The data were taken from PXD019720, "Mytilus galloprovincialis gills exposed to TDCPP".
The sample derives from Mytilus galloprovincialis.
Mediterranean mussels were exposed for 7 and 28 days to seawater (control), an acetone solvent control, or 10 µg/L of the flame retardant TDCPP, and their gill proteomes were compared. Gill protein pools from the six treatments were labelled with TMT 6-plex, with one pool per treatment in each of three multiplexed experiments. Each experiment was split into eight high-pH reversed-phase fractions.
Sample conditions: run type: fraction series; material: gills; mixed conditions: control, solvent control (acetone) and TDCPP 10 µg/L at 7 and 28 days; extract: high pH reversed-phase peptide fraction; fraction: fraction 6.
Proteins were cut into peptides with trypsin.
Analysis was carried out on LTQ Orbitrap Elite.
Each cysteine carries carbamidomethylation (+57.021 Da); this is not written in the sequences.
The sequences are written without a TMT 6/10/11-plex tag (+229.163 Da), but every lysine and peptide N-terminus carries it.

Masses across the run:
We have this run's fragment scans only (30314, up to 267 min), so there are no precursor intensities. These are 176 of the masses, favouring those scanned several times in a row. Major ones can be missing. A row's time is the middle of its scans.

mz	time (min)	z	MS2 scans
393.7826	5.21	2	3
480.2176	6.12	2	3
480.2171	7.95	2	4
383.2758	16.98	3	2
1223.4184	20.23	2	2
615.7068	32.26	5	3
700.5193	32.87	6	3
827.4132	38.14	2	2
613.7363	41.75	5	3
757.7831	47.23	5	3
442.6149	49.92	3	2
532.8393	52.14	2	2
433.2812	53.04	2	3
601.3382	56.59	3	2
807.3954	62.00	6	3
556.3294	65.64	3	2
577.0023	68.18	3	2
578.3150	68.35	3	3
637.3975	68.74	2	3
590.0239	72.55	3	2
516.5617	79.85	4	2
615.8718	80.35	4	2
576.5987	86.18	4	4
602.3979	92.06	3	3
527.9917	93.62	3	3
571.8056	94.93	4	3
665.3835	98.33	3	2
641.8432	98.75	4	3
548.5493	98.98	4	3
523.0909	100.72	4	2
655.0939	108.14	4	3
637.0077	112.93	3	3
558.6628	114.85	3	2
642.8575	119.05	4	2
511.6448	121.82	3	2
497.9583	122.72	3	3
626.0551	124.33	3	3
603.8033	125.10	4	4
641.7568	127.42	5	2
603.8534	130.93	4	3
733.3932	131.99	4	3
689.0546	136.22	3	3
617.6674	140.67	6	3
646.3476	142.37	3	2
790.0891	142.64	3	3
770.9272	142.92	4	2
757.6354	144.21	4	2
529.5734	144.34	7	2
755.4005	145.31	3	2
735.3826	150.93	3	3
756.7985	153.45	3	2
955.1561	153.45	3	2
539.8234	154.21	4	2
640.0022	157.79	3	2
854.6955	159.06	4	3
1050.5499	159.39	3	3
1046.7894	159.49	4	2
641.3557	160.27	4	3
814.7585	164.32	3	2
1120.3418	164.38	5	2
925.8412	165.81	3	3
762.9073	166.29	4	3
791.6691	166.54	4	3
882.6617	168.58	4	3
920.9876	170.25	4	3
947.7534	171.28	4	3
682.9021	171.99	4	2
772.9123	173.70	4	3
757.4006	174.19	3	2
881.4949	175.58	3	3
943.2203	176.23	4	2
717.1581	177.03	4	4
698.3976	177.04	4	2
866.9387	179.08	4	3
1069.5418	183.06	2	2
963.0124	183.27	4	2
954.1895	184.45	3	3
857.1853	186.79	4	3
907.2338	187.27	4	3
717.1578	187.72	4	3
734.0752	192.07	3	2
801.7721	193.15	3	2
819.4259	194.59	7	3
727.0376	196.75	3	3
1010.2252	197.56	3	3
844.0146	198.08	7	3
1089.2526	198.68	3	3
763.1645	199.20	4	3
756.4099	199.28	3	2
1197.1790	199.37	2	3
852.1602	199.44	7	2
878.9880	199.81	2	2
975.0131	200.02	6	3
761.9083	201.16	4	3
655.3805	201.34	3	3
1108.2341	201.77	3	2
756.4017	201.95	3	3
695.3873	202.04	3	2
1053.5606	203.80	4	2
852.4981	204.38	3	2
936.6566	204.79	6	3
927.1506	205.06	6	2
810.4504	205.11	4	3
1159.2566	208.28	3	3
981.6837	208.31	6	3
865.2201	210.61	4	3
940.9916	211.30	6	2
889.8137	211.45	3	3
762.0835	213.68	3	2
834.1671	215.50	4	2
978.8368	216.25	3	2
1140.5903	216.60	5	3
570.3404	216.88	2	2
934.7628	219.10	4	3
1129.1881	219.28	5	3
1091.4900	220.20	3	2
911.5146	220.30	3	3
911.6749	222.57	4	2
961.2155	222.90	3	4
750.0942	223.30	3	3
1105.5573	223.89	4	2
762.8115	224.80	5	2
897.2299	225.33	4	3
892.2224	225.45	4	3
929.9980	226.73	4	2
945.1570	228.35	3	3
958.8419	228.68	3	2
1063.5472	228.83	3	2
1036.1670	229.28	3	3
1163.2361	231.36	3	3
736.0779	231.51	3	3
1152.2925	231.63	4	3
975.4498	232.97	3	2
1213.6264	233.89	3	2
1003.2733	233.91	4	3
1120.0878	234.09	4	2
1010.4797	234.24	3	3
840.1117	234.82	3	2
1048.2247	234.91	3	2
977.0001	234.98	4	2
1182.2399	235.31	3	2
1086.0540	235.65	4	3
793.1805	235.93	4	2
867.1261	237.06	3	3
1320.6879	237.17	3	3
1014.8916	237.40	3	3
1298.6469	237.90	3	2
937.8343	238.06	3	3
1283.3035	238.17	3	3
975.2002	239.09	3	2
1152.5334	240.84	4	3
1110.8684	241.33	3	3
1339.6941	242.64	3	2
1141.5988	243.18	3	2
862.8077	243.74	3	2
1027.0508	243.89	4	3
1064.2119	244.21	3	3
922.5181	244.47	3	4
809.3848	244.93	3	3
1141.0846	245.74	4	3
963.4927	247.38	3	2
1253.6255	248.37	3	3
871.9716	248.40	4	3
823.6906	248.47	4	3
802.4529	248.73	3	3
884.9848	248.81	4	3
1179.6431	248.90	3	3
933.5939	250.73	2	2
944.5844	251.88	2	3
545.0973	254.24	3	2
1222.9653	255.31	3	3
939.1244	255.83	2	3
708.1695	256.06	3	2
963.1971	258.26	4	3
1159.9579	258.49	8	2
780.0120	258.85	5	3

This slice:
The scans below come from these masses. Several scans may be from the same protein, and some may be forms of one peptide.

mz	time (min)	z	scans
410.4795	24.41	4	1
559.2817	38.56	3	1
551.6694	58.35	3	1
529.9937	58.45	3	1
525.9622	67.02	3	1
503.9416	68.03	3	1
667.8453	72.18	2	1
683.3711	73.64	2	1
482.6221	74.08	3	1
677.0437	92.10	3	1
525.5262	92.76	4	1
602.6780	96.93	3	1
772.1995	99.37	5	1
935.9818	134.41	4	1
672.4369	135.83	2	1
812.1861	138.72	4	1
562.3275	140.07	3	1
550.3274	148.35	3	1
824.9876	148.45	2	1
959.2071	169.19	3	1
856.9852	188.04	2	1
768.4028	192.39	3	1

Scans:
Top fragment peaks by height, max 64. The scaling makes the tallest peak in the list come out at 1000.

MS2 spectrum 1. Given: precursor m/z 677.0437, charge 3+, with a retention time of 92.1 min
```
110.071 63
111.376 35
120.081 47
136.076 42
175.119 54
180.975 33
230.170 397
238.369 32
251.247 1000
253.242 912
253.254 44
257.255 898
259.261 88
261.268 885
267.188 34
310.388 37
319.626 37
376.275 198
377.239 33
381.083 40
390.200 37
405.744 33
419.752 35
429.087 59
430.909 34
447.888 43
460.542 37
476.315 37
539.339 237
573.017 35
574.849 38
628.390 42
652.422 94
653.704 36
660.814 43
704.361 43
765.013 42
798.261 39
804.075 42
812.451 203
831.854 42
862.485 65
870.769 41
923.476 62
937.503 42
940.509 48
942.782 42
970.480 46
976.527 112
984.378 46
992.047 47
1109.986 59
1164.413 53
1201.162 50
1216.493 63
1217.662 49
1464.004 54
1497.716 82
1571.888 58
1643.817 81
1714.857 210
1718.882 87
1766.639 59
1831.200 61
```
Peak assignments:
376.28 → y1
539.34 → y2
652.42 → y3
812.45 → y4
940.51 → y5
390.20 → b1
862.49 → b3
976.53 → b4
1217.66 → b6
923.48 → y5-NH3
136.08 → Imm-Y
230.17 → intact tag
Candidate peptides:
  CKDNIQCIYK | 90%
Protein: Uncharacterized protein (MGAL_10B031612, A0A8B6EJW0)

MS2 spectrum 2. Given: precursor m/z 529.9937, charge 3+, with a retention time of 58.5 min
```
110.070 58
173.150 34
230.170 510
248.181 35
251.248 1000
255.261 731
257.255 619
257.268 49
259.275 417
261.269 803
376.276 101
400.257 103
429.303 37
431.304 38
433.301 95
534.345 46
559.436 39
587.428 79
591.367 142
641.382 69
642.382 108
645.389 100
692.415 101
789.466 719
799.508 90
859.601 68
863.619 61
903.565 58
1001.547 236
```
Peak assignments:
376.28 → y1
433.30 → y2
534.35 → y3
591.37 → y4
692.42 → y5
789.47 → y6
1001.55 → y8
587.43 → b1
799.51 → b3
400.26 → b3 2+
559.44 → a1
230.17 → intact tag
Candidate peptides:
  KPDPTGTGK | 99%
Protein: Dynein axonemal heavy chain 7 (MGAL_10B059751, A0A8B6GAC6)

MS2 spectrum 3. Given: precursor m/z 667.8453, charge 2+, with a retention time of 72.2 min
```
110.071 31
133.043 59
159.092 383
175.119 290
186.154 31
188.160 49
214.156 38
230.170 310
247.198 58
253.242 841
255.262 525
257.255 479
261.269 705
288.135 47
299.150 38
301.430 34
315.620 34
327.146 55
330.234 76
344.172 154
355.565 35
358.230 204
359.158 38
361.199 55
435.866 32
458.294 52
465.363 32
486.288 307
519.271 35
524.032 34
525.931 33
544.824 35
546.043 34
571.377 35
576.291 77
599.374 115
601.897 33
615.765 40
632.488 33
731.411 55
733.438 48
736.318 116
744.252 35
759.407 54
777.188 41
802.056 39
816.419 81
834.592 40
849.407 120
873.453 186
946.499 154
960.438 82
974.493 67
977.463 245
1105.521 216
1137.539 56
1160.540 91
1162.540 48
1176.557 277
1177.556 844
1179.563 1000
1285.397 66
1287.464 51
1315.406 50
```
Peak assignments:
175.12 → y1
361.20 → y2
519.27 → y4
576.29 → y5
736.32 → y6
849.41 → y7
977.46 → y8
358.23 → b1
486.29 → b2
599.37 → b3
759.41 → b4
816.42 → b5
873.45 → b6
974.49 → b7
344.17 → y2-NH3
960.44 → y8-NH3
330.23 → a1
458.29 → a2
571.38 → a3
731.41 → a4
946.50 → a7
133.04 → Imm-C(cam)
159.09 → Imm-W
230.17 → intact tag
Candidate peptides:
  QQICGGTWR | 99%
Protein: Zonadhesin (MGAL_10B036615, A0A8B6D481)

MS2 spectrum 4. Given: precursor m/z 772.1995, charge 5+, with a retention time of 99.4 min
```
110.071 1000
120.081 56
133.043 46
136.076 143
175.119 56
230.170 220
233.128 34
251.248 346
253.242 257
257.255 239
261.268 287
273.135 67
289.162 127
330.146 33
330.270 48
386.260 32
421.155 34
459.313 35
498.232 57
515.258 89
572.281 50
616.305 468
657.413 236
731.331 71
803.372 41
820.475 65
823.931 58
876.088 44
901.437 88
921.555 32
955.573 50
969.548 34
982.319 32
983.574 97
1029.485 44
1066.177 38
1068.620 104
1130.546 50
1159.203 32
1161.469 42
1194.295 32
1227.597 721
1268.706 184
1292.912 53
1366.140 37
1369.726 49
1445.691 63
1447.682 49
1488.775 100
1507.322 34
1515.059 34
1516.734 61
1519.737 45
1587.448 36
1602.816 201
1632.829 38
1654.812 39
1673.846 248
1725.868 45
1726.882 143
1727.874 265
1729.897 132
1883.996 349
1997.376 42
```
Peak assignments:
175.12 → y1
289.16 → y2
515.26 → y4
616.31 → y5
731.33 → y6
901.44 → y8
1029.49 → y9
1130.55 → y10
1227.60 → y11
1884.00 → y15
921.56 → b4
1068.62 → b5
1488.78 → b8
1602.82 → b9
1673.85 → b10
498.23 → y4-NH3
421.16 → int PYC
459.31 → int TK
657.41 → int PTTK
110.07 → Imm-H
120.08 → Imm-F
133.04 → Imm-C(cam)
136.08 → Imm-Y
230.17 → intact tag
Candidate peptides:
  GYNKFPYCNAHYPTTKPTQVADTPENR | 99%
Protein: Uncharacterized protein (MGAL_10B004626, A0A8B6GXC9)

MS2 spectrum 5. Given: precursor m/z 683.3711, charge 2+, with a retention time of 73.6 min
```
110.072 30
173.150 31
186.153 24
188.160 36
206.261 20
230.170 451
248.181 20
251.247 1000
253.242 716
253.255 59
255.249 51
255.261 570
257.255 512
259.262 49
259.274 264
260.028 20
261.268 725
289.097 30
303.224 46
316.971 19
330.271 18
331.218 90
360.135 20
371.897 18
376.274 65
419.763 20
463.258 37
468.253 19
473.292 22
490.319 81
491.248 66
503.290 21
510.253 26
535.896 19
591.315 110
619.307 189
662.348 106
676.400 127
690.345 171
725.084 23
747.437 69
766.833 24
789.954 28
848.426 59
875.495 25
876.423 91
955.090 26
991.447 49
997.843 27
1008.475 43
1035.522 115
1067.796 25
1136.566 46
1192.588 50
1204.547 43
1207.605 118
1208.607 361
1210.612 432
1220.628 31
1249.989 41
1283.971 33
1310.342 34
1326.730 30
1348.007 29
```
Peak assignments:
376.27 → y1
490.32 → y2
676.40 → y3
747.44 → y4
875.50 → y5
1035.52 → y6
331.22 → b1
491.25 → b2
619.31 → b3
690.35 → b4
876.42 → b5
473.29 → y2-NH3
303.22 → a1
463.26 → a2
591.32 → a3
662.35 → a4
848.43 → a5
230.17 → intact tag
Candidate peptides:
  TCQAWNK | 99%
Protein: Zonadhesin (MGAL_10B036615, A0A8B6D481)

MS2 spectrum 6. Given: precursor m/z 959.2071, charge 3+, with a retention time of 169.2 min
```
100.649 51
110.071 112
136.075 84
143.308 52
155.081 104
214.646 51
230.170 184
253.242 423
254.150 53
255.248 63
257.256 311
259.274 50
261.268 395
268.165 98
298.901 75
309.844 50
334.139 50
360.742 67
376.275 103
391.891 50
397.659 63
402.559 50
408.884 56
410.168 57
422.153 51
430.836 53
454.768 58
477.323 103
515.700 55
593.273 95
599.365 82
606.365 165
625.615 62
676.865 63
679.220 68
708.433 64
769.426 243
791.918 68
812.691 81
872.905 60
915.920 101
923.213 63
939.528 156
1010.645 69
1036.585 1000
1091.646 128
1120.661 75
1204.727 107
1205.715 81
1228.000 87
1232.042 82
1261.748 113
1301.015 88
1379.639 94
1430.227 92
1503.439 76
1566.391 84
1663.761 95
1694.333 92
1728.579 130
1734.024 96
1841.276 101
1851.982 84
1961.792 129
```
Peak assignments:
376.28 → y1
477.32 → y2
606.37 → y3
769.43 → y4
939.53 → y6
1036.59 → y7
1091.65 → b5
1204.73 → b6
1261.75 → b7
254.15 → int VPG
268.17 → int PGI
136.08 → Imm-Y
230.17 → intact tag
Candidate peptides:
  DKFELIGQSYTVPGIYETK | 99%
Protein: Zonadhesin (MGAL_10B036615, A0A8B6D481)

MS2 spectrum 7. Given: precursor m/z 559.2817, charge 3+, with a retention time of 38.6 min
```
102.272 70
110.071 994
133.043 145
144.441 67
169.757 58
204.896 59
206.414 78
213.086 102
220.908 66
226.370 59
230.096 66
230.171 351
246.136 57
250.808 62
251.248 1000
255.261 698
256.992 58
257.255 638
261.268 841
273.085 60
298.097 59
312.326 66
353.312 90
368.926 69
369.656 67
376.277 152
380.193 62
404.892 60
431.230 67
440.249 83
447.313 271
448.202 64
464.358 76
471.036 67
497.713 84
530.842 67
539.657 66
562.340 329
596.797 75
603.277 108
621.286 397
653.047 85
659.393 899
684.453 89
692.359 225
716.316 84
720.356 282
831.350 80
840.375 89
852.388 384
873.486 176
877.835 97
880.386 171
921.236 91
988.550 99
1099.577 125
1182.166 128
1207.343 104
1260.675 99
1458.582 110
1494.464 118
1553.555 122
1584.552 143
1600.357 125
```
Peak assignments:
376.28 → y1
447.31 → y2
562.34 → y3
659.39 → y4
621.29 → b4
720.36 → b5
880.39 → b6
603.28 → b4-H2O
692.36 → a5
852.39 → a6
110.07 → Imm-H
133.04 → Imm-C(cam)
230.17 → intact tag
Candidate peptides:
  CGSSVCHPDAK | 99%
Protein: Zonadhesin (MGAL_10B036615, A0A8B6D481)

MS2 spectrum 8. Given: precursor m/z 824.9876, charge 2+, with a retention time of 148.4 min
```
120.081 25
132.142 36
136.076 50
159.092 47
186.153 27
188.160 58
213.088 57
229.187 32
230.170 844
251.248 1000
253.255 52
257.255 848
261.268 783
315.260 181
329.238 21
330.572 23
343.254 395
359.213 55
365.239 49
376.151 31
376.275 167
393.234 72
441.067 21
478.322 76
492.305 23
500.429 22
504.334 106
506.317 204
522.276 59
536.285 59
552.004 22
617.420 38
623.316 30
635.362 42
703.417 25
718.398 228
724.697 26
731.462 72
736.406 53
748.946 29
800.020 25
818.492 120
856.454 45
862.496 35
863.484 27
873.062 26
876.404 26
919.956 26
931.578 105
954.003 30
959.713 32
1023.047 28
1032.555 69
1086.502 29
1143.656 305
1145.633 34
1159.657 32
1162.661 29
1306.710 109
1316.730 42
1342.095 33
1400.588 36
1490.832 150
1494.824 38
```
Peak assignments:
376.28 → y1
504.33 → y2
617.42 → y3
731.46 → y4
818.49 → y5
931.58 → y6
1143.66 → y8
1306.71 → y9
343.25 → b1
506.32 → b2
718.40 → b4
1032.56 → b7
1145.63 → b8
315.26 → a1
478.32 → a2
376.15 → int YPD
136.08 → Imm-Y
230.17 → intact tag
Candidate peptides:
  LYPDLSNLQK | 99%
Protein: Copine C-terminal domain-containing protein (MGAL_10B024749, A0A8B6BPR3)

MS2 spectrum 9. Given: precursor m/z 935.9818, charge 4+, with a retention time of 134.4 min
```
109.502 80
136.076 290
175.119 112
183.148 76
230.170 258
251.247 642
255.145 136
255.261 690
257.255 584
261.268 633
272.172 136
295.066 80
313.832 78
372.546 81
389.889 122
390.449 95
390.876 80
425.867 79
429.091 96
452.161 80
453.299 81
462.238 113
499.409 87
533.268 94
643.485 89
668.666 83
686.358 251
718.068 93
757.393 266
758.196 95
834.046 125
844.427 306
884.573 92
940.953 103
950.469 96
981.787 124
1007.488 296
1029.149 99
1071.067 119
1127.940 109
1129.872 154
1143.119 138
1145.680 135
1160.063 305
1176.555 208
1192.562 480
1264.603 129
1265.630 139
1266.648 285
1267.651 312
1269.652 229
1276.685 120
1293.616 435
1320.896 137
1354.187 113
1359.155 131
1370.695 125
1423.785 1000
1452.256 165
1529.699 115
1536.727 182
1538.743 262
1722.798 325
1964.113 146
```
Peak assignments:
175.12 → y1
272.17 → y2
686.36 → y6
757.39 → y7
844.43 → y8
1007.49 → y9
1192.56 → y11
1293.62 → y12
1536.73 → y15
1722.80 → y16
1145.68 → b7
1423.79 → b9
255.15 → y2-NH3
1266.65 → b19-NH3 2+
136.08 → Imm-Y
230.17 → intact tag
Candidate peptides:
  KVGSISDYDPINDRWGSVTGQYSAGTQQPR | 90%
Protein: Uncharacterized protein (MGAL_10B004626, A0A8B6GXC9)

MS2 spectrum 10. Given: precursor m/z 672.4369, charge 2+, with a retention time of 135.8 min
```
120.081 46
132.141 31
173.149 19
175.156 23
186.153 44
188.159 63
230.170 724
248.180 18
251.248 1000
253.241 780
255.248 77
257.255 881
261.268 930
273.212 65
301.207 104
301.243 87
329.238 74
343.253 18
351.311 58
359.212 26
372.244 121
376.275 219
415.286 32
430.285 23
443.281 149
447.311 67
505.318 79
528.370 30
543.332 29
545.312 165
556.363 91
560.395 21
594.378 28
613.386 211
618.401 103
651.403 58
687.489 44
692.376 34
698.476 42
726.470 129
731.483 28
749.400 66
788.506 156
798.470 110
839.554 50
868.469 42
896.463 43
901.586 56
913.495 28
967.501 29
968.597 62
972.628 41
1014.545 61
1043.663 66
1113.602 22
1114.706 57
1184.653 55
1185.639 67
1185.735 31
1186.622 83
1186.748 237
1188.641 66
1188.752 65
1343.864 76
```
Peak assignments:
376.28 → y1
505.32 → y2
618.40 → y3
731.48 → y4
788.51 → y5
901.59 → y6
972.63 → y7
1043.66 → y8
301.21 → b1
372.24 → b2
443.28 → b3
556.36 → b4
613.39 → b5
726.47 → b6
839.55 → b7
968.60 → b8
273.21 → a1
415.29 → a3
528.37 → a4
698.48 → a6
1343.86 → parent
230.17 → intact tag
Candidate peptides:
  AAALGILEK | 99%
Protein: Rieske domain-containing protein (MGAL_10B086507, A0A8B6CDT6)

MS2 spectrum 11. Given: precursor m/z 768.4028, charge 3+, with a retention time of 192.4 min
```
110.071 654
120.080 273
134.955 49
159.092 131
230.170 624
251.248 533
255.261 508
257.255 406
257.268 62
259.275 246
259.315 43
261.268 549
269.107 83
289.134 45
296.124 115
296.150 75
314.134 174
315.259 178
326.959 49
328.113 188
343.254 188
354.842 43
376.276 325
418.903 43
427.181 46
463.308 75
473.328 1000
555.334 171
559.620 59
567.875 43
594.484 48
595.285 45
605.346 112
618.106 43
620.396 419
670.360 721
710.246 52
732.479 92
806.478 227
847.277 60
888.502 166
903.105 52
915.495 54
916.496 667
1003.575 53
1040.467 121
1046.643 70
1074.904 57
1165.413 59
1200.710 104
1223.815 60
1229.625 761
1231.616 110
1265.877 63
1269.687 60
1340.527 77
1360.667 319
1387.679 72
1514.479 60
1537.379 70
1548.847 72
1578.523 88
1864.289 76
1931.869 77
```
Peak assignments:
376.28 → y1
473.33 → y2
620.40 → y3
806.48 → y4
343.25 → b1
555.33 → b3
670.36 → b4
916.50 → b6
1229.63 → b9
1360.67 → b10
315.26 → a1
888.50 → a6
269.11 → int MH
296.12 → int PTD-H2O
314.13 → int PTD
328.11 → int PDD
427.18 → int PDDV
110.07 → Imm-H
120.08 → Imm-F
159.09 → Imm-W
230.17 → intact tag
Candidate peptides:
  LPDDVFPTDMHWFPK | 99%
Protein: Intraflagellar transport protein 80 (MGAL_10B001823, A0A8B6H8D9)

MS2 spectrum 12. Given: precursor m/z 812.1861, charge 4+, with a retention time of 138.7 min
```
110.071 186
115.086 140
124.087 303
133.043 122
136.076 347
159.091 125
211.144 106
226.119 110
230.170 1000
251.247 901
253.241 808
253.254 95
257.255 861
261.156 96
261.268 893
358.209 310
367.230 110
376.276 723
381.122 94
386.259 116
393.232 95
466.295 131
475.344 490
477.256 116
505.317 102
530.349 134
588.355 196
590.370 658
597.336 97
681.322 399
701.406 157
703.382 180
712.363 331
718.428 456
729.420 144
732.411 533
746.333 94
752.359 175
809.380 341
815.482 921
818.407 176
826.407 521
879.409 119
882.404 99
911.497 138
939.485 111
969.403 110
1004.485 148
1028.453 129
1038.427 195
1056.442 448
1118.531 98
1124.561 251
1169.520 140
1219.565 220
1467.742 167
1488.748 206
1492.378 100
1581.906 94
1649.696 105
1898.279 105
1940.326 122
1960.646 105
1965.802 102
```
Peak assignments:
376.28 → y1
475.34 → y2
590.37 → y3
718.43 → y4
815.48 → y5
367.23 → b1
466.30 → b2
597.34 → b3
712.36 → b4
826.41 → b5
939.49 → b6
1124.56 → b8
701.41 → y4-NH3
809.38 → b5-NH3
911.50 → a6
729.42 → int GQWK
110.07 → Imm-H
136.08 → Imm-Y
159.09 → Imm-W
230.17 → intact tag
Candidate peptides:
  HVMDNIGQWKPLYDSSTPQDVK | 99%
Protein: Dynein axonemal heavy chain 7 (MGAL_10B059751, A0A8B6GAC6)

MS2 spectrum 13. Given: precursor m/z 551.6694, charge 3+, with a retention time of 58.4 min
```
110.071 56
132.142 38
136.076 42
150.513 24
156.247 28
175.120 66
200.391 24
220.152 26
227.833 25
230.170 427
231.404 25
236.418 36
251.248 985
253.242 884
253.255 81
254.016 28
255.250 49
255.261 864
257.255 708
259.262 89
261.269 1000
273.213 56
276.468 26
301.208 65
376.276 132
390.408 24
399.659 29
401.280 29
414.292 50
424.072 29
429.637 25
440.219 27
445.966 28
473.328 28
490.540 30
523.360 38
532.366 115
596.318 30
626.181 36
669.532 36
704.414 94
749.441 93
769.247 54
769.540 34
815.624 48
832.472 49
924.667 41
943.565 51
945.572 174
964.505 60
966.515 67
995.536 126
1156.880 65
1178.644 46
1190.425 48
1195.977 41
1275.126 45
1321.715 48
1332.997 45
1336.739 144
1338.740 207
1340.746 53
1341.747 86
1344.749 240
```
Peak assignments:
376.28 → y1
532.37 → y3
704.41 → y5
832.47 → y6
995.54 → y7
301.21 → b1
273.21 → a1
136.08 → Imm-Y
230.17 → intact tag
Candidate peptides:
  AKYQGDGVK | 90%
Protein: Zonadhesin (MGAL_10B036615, A0A8B6D481)

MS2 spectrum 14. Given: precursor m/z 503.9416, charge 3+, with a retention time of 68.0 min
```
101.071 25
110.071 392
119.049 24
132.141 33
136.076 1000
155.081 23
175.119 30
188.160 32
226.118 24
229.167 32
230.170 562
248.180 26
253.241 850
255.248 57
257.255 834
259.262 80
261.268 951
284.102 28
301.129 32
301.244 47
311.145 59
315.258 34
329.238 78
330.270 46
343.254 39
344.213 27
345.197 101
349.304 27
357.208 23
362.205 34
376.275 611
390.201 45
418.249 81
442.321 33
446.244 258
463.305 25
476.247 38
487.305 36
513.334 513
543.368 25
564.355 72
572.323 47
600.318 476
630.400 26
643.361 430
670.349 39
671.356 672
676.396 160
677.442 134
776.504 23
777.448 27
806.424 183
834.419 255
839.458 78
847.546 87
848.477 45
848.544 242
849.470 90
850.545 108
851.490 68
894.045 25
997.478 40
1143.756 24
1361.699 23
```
Peak assignments:
376.28 → y1
513.33 → y2
676.40 → y3
839.46 → y4
345.20 → b1
446.24 → b2
600.32 → b4
671.36 → b5
834.42 → b6
997.48 → b7
418.25 → a2
572.32 → a4
643.36 → a5
806.42 → a6
155.08 → int PG
226.12 → int PGA
301.13 → int YH
110.07 → Imm-H
136.08 → Imm-Y
230.17 → intact tag
Candidate peptides:
  DTPGAYYHK | 99%
Protein: Uncharacterized protein (MGAL_10B070356, A0A8B6F9E0)

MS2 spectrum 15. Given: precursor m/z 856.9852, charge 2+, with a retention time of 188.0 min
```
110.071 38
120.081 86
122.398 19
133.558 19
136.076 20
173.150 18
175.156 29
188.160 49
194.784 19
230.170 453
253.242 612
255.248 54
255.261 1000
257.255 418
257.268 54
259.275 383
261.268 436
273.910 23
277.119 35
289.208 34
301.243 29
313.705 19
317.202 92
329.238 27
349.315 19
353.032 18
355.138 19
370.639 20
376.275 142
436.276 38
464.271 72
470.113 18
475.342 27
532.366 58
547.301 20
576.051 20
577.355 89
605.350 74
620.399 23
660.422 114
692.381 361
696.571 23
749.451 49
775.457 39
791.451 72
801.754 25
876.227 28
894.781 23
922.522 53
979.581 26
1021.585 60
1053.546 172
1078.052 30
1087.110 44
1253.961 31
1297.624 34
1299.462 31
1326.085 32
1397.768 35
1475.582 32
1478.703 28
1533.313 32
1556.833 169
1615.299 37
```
Peak assignments:
376.28 → y1
475.34 → y2
532.37 → y3
660.42 → y4
775.46 → y5
922.52 → y6
1021.59 → y7
317.20 → b1
464.27 → b2
577.36 → b3
692.38 → b4
791.45 → b5
1053.55 → b7
289.21 → a1
436.28 → a2
120.08 → Imm-F
230.17 → intact tag
Candidate peptides:
  SFLDVFDQGVK | 99%
Protein: EF-hand domain-containing protein (MGAL_10B037104, A0A8B6C7W5)

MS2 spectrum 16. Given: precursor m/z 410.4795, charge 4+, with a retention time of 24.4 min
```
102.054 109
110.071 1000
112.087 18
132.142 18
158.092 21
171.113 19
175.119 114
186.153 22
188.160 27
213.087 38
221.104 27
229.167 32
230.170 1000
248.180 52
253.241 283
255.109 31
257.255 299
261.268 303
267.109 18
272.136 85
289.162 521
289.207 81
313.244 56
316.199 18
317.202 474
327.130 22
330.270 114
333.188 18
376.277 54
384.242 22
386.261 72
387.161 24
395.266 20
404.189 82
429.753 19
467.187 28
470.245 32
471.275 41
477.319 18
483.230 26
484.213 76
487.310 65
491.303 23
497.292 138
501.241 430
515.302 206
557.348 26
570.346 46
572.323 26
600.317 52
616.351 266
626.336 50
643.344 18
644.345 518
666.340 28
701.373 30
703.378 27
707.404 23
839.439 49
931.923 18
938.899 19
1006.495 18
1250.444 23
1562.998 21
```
Peak assignments:
175.12 → y1
289.16 → y2
404.19 → y3
501.24 → y4
429.75 → y5 2+
317.20 → b1
515.30 → b3
644.35 → b4
158.09 → y1-NH3
272.14 → y2-NH3
387.16 → y3-NH3
483.23 → y4-H2O
484.21 → y4-NH3
497.29 → b3-H2O
626.34 → b4-H2O
289.21 → a1
386.26 → a2
487.31 → a3
616.35 → a4
213.09 → int PD
267.11 → int EH
327.13 → int PDN
570.35 → int KPD
707.40 → int HKPD
102.05 → Imm-E
110.07 → Imm-H
112.09 → Imm-R-NH3
230.17 → intact tag
Candidate peptides:
  SPTEHKPDNR | 99%
Protein: Rieske domain-containing protein (MGAL_10B086507, A0A8B6CDT6)

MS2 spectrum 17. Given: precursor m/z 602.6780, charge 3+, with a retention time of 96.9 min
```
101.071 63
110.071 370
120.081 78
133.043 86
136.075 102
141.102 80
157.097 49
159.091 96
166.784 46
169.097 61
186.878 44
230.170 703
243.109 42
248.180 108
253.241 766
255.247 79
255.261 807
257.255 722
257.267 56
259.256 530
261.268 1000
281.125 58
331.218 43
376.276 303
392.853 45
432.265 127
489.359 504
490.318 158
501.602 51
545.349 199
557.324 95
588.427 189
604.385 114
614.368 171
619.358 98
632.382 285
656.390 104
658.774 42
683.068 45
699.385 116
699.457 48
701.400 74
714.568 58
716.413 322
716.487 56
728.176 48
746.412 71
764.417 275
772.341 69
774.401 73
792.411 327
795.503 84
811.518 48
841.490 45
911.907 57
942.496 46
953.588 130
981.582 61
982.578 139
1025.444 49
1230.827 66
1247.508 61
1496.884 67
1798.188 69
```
Peak assignments:
376.28 → y1
489.36 → y2
588.43 → y3
716.49 → y4
331.22 → b1
432.27 → b2
545.35 → b3
632.38 → b4
792.41 → b5
699.46 → y4-NH3
614.37 → b4-H2O
774.40 → b5-H2O
604.39 → a4
764.42 → a5
101.07 → Imm-Q
133.04 → Imm-C(cam)
230.17 → intact tag
Candidate peptides:
  TTLSCPSNQVIK | 99%
Protein: Zonadhesin (MGAL_10B036615, A0A8B6D481)

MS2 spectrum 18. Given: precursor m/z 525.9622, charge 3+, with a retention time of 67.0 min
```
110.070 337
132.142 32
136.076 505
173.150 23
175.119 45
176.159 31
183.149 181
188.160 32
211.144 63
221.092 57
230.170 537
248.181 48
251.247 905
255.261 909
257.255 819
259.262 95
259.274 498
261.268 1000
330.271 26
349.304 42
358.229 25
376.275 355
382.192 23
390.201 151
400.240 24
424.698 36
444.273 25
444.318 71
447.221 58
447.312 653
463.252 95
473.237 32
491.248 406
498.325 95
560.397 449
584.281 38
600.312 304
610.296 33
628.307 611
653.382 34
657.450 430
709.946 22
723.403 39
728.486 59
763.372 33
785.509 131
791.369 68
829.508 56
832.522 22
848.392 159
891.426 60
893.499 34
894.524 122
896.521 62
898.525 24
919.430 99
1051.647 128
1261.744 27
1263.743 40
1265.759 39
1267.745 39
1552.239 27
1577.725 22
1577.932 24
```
Peak assignments:
376.28 → y1
447.31 → y2
560.40 → y3
657.45 → y4
728.49 → y5
785.51 → y6
390.20 → b1
491.25 → b2
628.31 → b3
791.37 → b4
848.39 → b5
424.70 → b5 2+
919.43 → b6
473.24 → b2-H2O
610.30 → b3-H2O
463.25 → a2
600.31 → a3
763.37 → a4
183.15 → int PL-CO
211.14 → int PL
221.09 → int YG
110.07 → Imm-H
136.08 → Imm-Y
230.17 → intact tag
Candidate peptides:
  CTHYGAPLAK | 99%
Protein: Rieske domain-containing protein (MGAL_10B086507, A0A8B6CDT6)

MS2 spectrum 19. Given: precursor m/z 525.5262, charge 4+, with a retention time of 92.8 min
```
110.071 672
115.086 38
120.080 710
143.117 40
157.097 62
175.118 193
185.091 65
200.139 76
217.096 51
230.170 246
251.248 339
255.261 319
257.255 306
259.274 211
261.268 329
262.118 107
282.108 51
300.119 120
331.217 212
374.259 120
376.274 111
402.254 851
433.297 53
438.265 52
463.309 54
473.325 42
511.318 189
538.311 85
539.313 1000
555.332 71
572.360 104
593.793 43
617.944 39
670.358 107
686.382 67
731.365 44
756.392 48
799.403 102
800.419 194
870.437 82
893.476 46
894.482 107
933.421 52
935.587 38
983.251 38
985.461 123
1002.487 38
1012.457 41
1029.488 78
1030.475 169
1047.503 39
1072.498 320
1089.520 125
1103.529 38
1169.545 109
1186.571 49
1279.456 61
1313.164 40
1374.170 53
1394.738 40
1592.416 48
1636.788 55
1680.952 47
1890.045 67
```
Peak assignments:
175.12 → y1
572.36 → y4
1002.49 → y8
1089.52 → y9
1186.57 → y10
593.79 → y10 2+
331.22 → b1
402.25 → b2
539.31 → b3
686.38 → b4
800.42 → b5
555.33 → y4-NH3
670.36 → y5-NH3
799.40 → y6-NH3
870.44 → y7-NH3
985.46 → y8-NH3
1072.50 → y9-NH3
1169.55 → y10-NH3
374.26 → a2
511.32 → a3
157.10 → int PS-CO
185.09 → int PS
262.12 → int FN
282.11 → int PSD-H2O
300.12 → int PSD
110.07 → Imm-H
120.08 → Imm-F
230.17 → intact tag
Candidate peptides:
  TAHFNIPSDAEDQLRR | 99%
Protein: Ciliary microtubule inner protein 2C (MGAL_10B076447, A0A8B6CXZ8)

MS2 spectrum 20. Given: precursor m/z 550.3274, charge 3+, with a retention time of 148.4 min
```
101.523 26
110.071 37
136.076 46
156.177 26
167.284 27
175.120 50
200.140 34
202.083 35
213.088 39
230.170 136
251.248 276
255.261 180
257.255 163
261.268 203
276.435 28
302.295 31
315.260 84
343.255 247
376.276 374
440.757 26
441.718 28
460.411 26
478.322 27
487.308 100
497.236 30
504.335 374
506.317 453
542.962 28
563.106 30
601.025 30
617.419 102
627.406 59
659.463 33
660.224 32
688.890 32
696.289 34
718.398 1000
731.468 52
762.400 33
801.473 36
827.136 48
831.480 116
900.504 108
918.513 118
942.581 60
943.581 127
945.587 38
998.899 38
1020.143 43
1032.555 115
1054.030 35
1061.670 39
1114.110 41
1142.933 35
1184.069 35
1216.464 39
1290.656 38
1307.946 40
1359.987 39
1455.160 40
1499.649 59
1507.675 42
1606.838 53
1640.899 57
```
The same neutral mass as scan 8, in a different charge state and at about the same time. The peaks in common include scan 8's b1, b2, b4, b7, y1, y2, y3 and y4.
Peak assignments:
376.28 → y1
504.34 → y2
617.42 → y3
731.47 → y4
343.26 → b1
506.32 → b2
718.40 → b4
831.48 → b5
918.51 → b6
1032.56 → b7
487.31 → y2-NH3
801.47 → y5-NH3
900.50 → b6-H2O
315.26 → a1
478.32 → a2
202.08 → int SN
213.09 → int PD
136.08 → Imm-Y
230.17 → intact tag
Candidate peptides:
  LYPDLSNLQK | 99%
Protein: Copine C-terminal domain-containing protein (MGAL_10B024749, A0A8B6BPR3)

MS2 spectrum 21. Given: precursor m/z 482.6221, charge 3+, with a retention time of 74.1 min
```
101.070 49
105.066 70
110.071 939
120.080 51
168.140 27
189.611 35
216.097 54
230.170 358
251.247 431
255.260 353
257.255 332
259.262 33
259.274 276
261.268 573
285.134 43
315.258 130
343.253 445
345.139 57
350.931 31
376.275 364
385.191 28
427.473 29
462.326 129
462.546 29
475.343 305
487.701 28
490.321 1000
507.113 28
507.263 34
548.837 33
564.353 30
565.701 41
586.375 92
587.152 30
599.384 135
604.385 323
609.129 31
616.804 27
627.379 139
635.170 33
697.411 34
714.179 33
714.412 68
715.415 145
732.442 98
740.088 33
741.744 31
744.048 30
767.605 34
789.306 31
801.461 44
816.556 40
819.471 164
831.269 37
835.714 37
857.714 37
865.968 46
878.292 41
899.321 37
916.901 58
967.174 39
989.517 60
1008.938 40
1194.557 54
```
Peak assignments:
376.28 → y1
475.34 → y2
604.39 → y3
732.44 → y4
819.47 → y5
343.25 → b1
490.32 → b2
627.38 → b3
714.41 → b4
586.38 → y3-H2O
715.42 → y4-NH3
801.46 → y5-H2O
315.26 → a1
462.33 → a2
599.38 → a3
216.10 → int SQ
285.13 → int FH
345.14 → int SQE
101.07 → Imm-Q
110.07 → Imm-H
120.08 → Imm-F
230.17 → intact tag
Candidate peptides:
  IFHSQEVK | 99%
Protein: TLDc domain-containing protein (MGAL_10B090142, A0A8B6D4H3)

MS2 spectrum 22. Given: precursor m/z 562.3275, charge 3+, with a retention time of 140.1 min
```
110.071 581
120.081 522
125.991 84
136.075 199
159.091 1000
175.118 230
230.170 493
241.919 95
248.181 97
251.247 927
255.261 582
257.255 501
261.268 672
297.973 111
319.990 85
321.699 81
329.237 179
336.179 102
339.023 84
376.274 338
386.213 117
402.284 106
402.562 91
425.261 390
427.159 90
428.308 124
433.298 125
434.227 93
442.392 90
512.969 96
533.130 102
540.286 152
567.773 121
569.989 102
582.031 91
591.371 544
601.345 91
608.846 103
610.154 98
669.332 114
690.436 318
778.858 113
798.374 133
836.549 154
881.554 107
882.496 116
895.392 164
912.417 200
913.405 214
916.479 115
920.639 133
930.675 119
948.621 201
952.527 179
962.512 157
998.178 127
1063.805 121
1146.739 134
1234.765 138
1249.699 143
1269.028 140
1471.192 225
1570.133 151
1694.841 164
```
Peak assignments:
376.27 → y1
433.30 → y2
329.24 → b1
428.31 → b2
591.37 → b3
690.44 → b4
952.53 → b6
120.08 → Imm-F
136.08 → Imm-Y
230.17 → intact tag
Candidate peptides:
  VVYVFDAQTGK | 99%
Protein: Intraflagellar transport protein 80 (MGAL_10B001823, A0A8B6H8D9)
Probable second peptide in the scan: KTFLVWVNEEDHLR/4 at m/z 561.82, with y1 175.12, y3 425.26, y4 540.29, y5 669.33, y6 798.37, y7 912.42, b4 948.62

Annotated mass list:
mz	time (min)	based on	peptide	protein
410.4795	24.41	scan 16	SPTEHKPDNR	Rieske domain-containing protein (A0A8B6CDT6)
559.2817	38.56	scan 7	CGSSVCHPDAK	Zonadhesin (A0A8B6D481)
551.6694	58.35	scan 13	AKYQGDGVK	Zonadhesin (A0A8B6D481)
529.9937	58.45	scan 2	KPDPTGTGK	Dynein axonemal heavy chain 7 (A0A8B6GAC6)
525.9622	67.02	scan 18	CTHYGAPLAK	Rieske domain-containing protein (A0A8B6CDT6)
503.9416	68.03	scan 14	DTPGAYYHK	Uncharacterized protein (A0A8B6F9E0)
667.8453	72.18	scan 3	QQICGGTWR	Zonadhesin (A0A8B6D481)
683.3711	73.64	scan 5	TCQAWNK	Zonadhesin (A0A8B6D481)
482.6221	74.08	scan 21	IFHSQEVK	TLDc domain-containing protein (A0A8B6D4H3)
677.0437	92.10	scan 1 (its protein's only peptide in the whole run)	CKDNIQCIYK	Uncharacterized protein (A0A8B6EJW0) (rests on one peptide)
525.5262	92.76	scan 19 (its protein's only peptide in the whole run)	TAHFNIPSDAEDQLRR	Ciliary microtubule inner protein 2C (A0A8B6CXZ8) (rests on one peptide)
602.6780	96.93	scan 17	TTLSCPSNQVIK	Zonadhesin (A0A8B6D481)
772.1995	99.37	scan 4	GYNKFPYCNAHYPTTKPTQVADTPENR	Uncharacterized protein (A0A8B6GXC9)
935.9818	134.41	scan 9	KVGSISDYDPINDRWGSVTGQYSAGTQQPR	Uncharacterized protein (A0A8B6GXC9)
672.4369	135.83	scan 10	AAALGILEK	Rieske domain-containing protein (A0A8B6CDT6)
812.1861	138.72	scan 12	HVMDNIGQWKPLYDSSTPQDVK	Dynein axonemal heavy chain 7 (A0A8B6GAC6)
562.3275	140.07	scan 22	VVYVFDAQTGK	Intraflagellar transport protein 80 (A0A8B6H8D9)
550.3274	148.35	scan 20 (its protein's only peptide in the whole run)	LYPDLSNLQK	Copine C-terminal domain-containing protein (A0A8B6BPR3) (rests on one peptide)
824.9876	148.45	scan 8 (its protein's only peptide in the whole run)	LYPDLSNLQK	Copine C-terminal domain-containing protein (A0A8B6BPR3) (rests on one peptide)
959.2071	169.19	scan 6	DKFELIGQSYTVPGIYETK	Zonadhesin (A0A8B6D481)
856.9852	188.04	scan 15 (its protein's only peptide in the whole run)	SFLDVFDQGVK	EF-hand domain-containing protein (A0A8B6C7W5) (rests on one peptide)
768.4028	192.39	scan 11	LPDDVFPTDMHWFPK	Intraflagellar transport protein 80 (A0A8B6H8D9)

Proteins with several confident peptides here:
- Scans 2 and 12: 2 peptides of Dynein axonemal heavy chain 7 (MGAL_10B059751, A0A8B6GAC6). These scans cover residues 2017-2025 and 2642-2663 of its 3324 residues.
- Scans 3, 5, 6, 7, 13 and 17: 6 peptides of Zonadhesin (MGAL_10B036615, A0A8B6D481). These scans cover residues 33-44, 351-359, 626-634, 1188-1198, 1382-1400 and 2092-2098 of its 2485 residues.
- Scans 4 and 9: 2 peptides of Uncharacterized protein (MGAL_10B004626, A0A8B6GXC9). These scans cover residues 46-72 and 366-395 of its 479 residues.
- Scans 10, 16 and 18: 3 peptides of Rieske domain-containing protein (MGAL_10B086507, A0A8B6CDT6). These scans cover residues 56-65, 437-446 and 835-843 of its 939 residues.
- Scans 11 and 22: 2 peptides of Intraflagellar transport protein 80 (MGAL_10B001823, A0A8B6H8D9). These scans cover residues 114-128 and 501-511 of its 856 residues.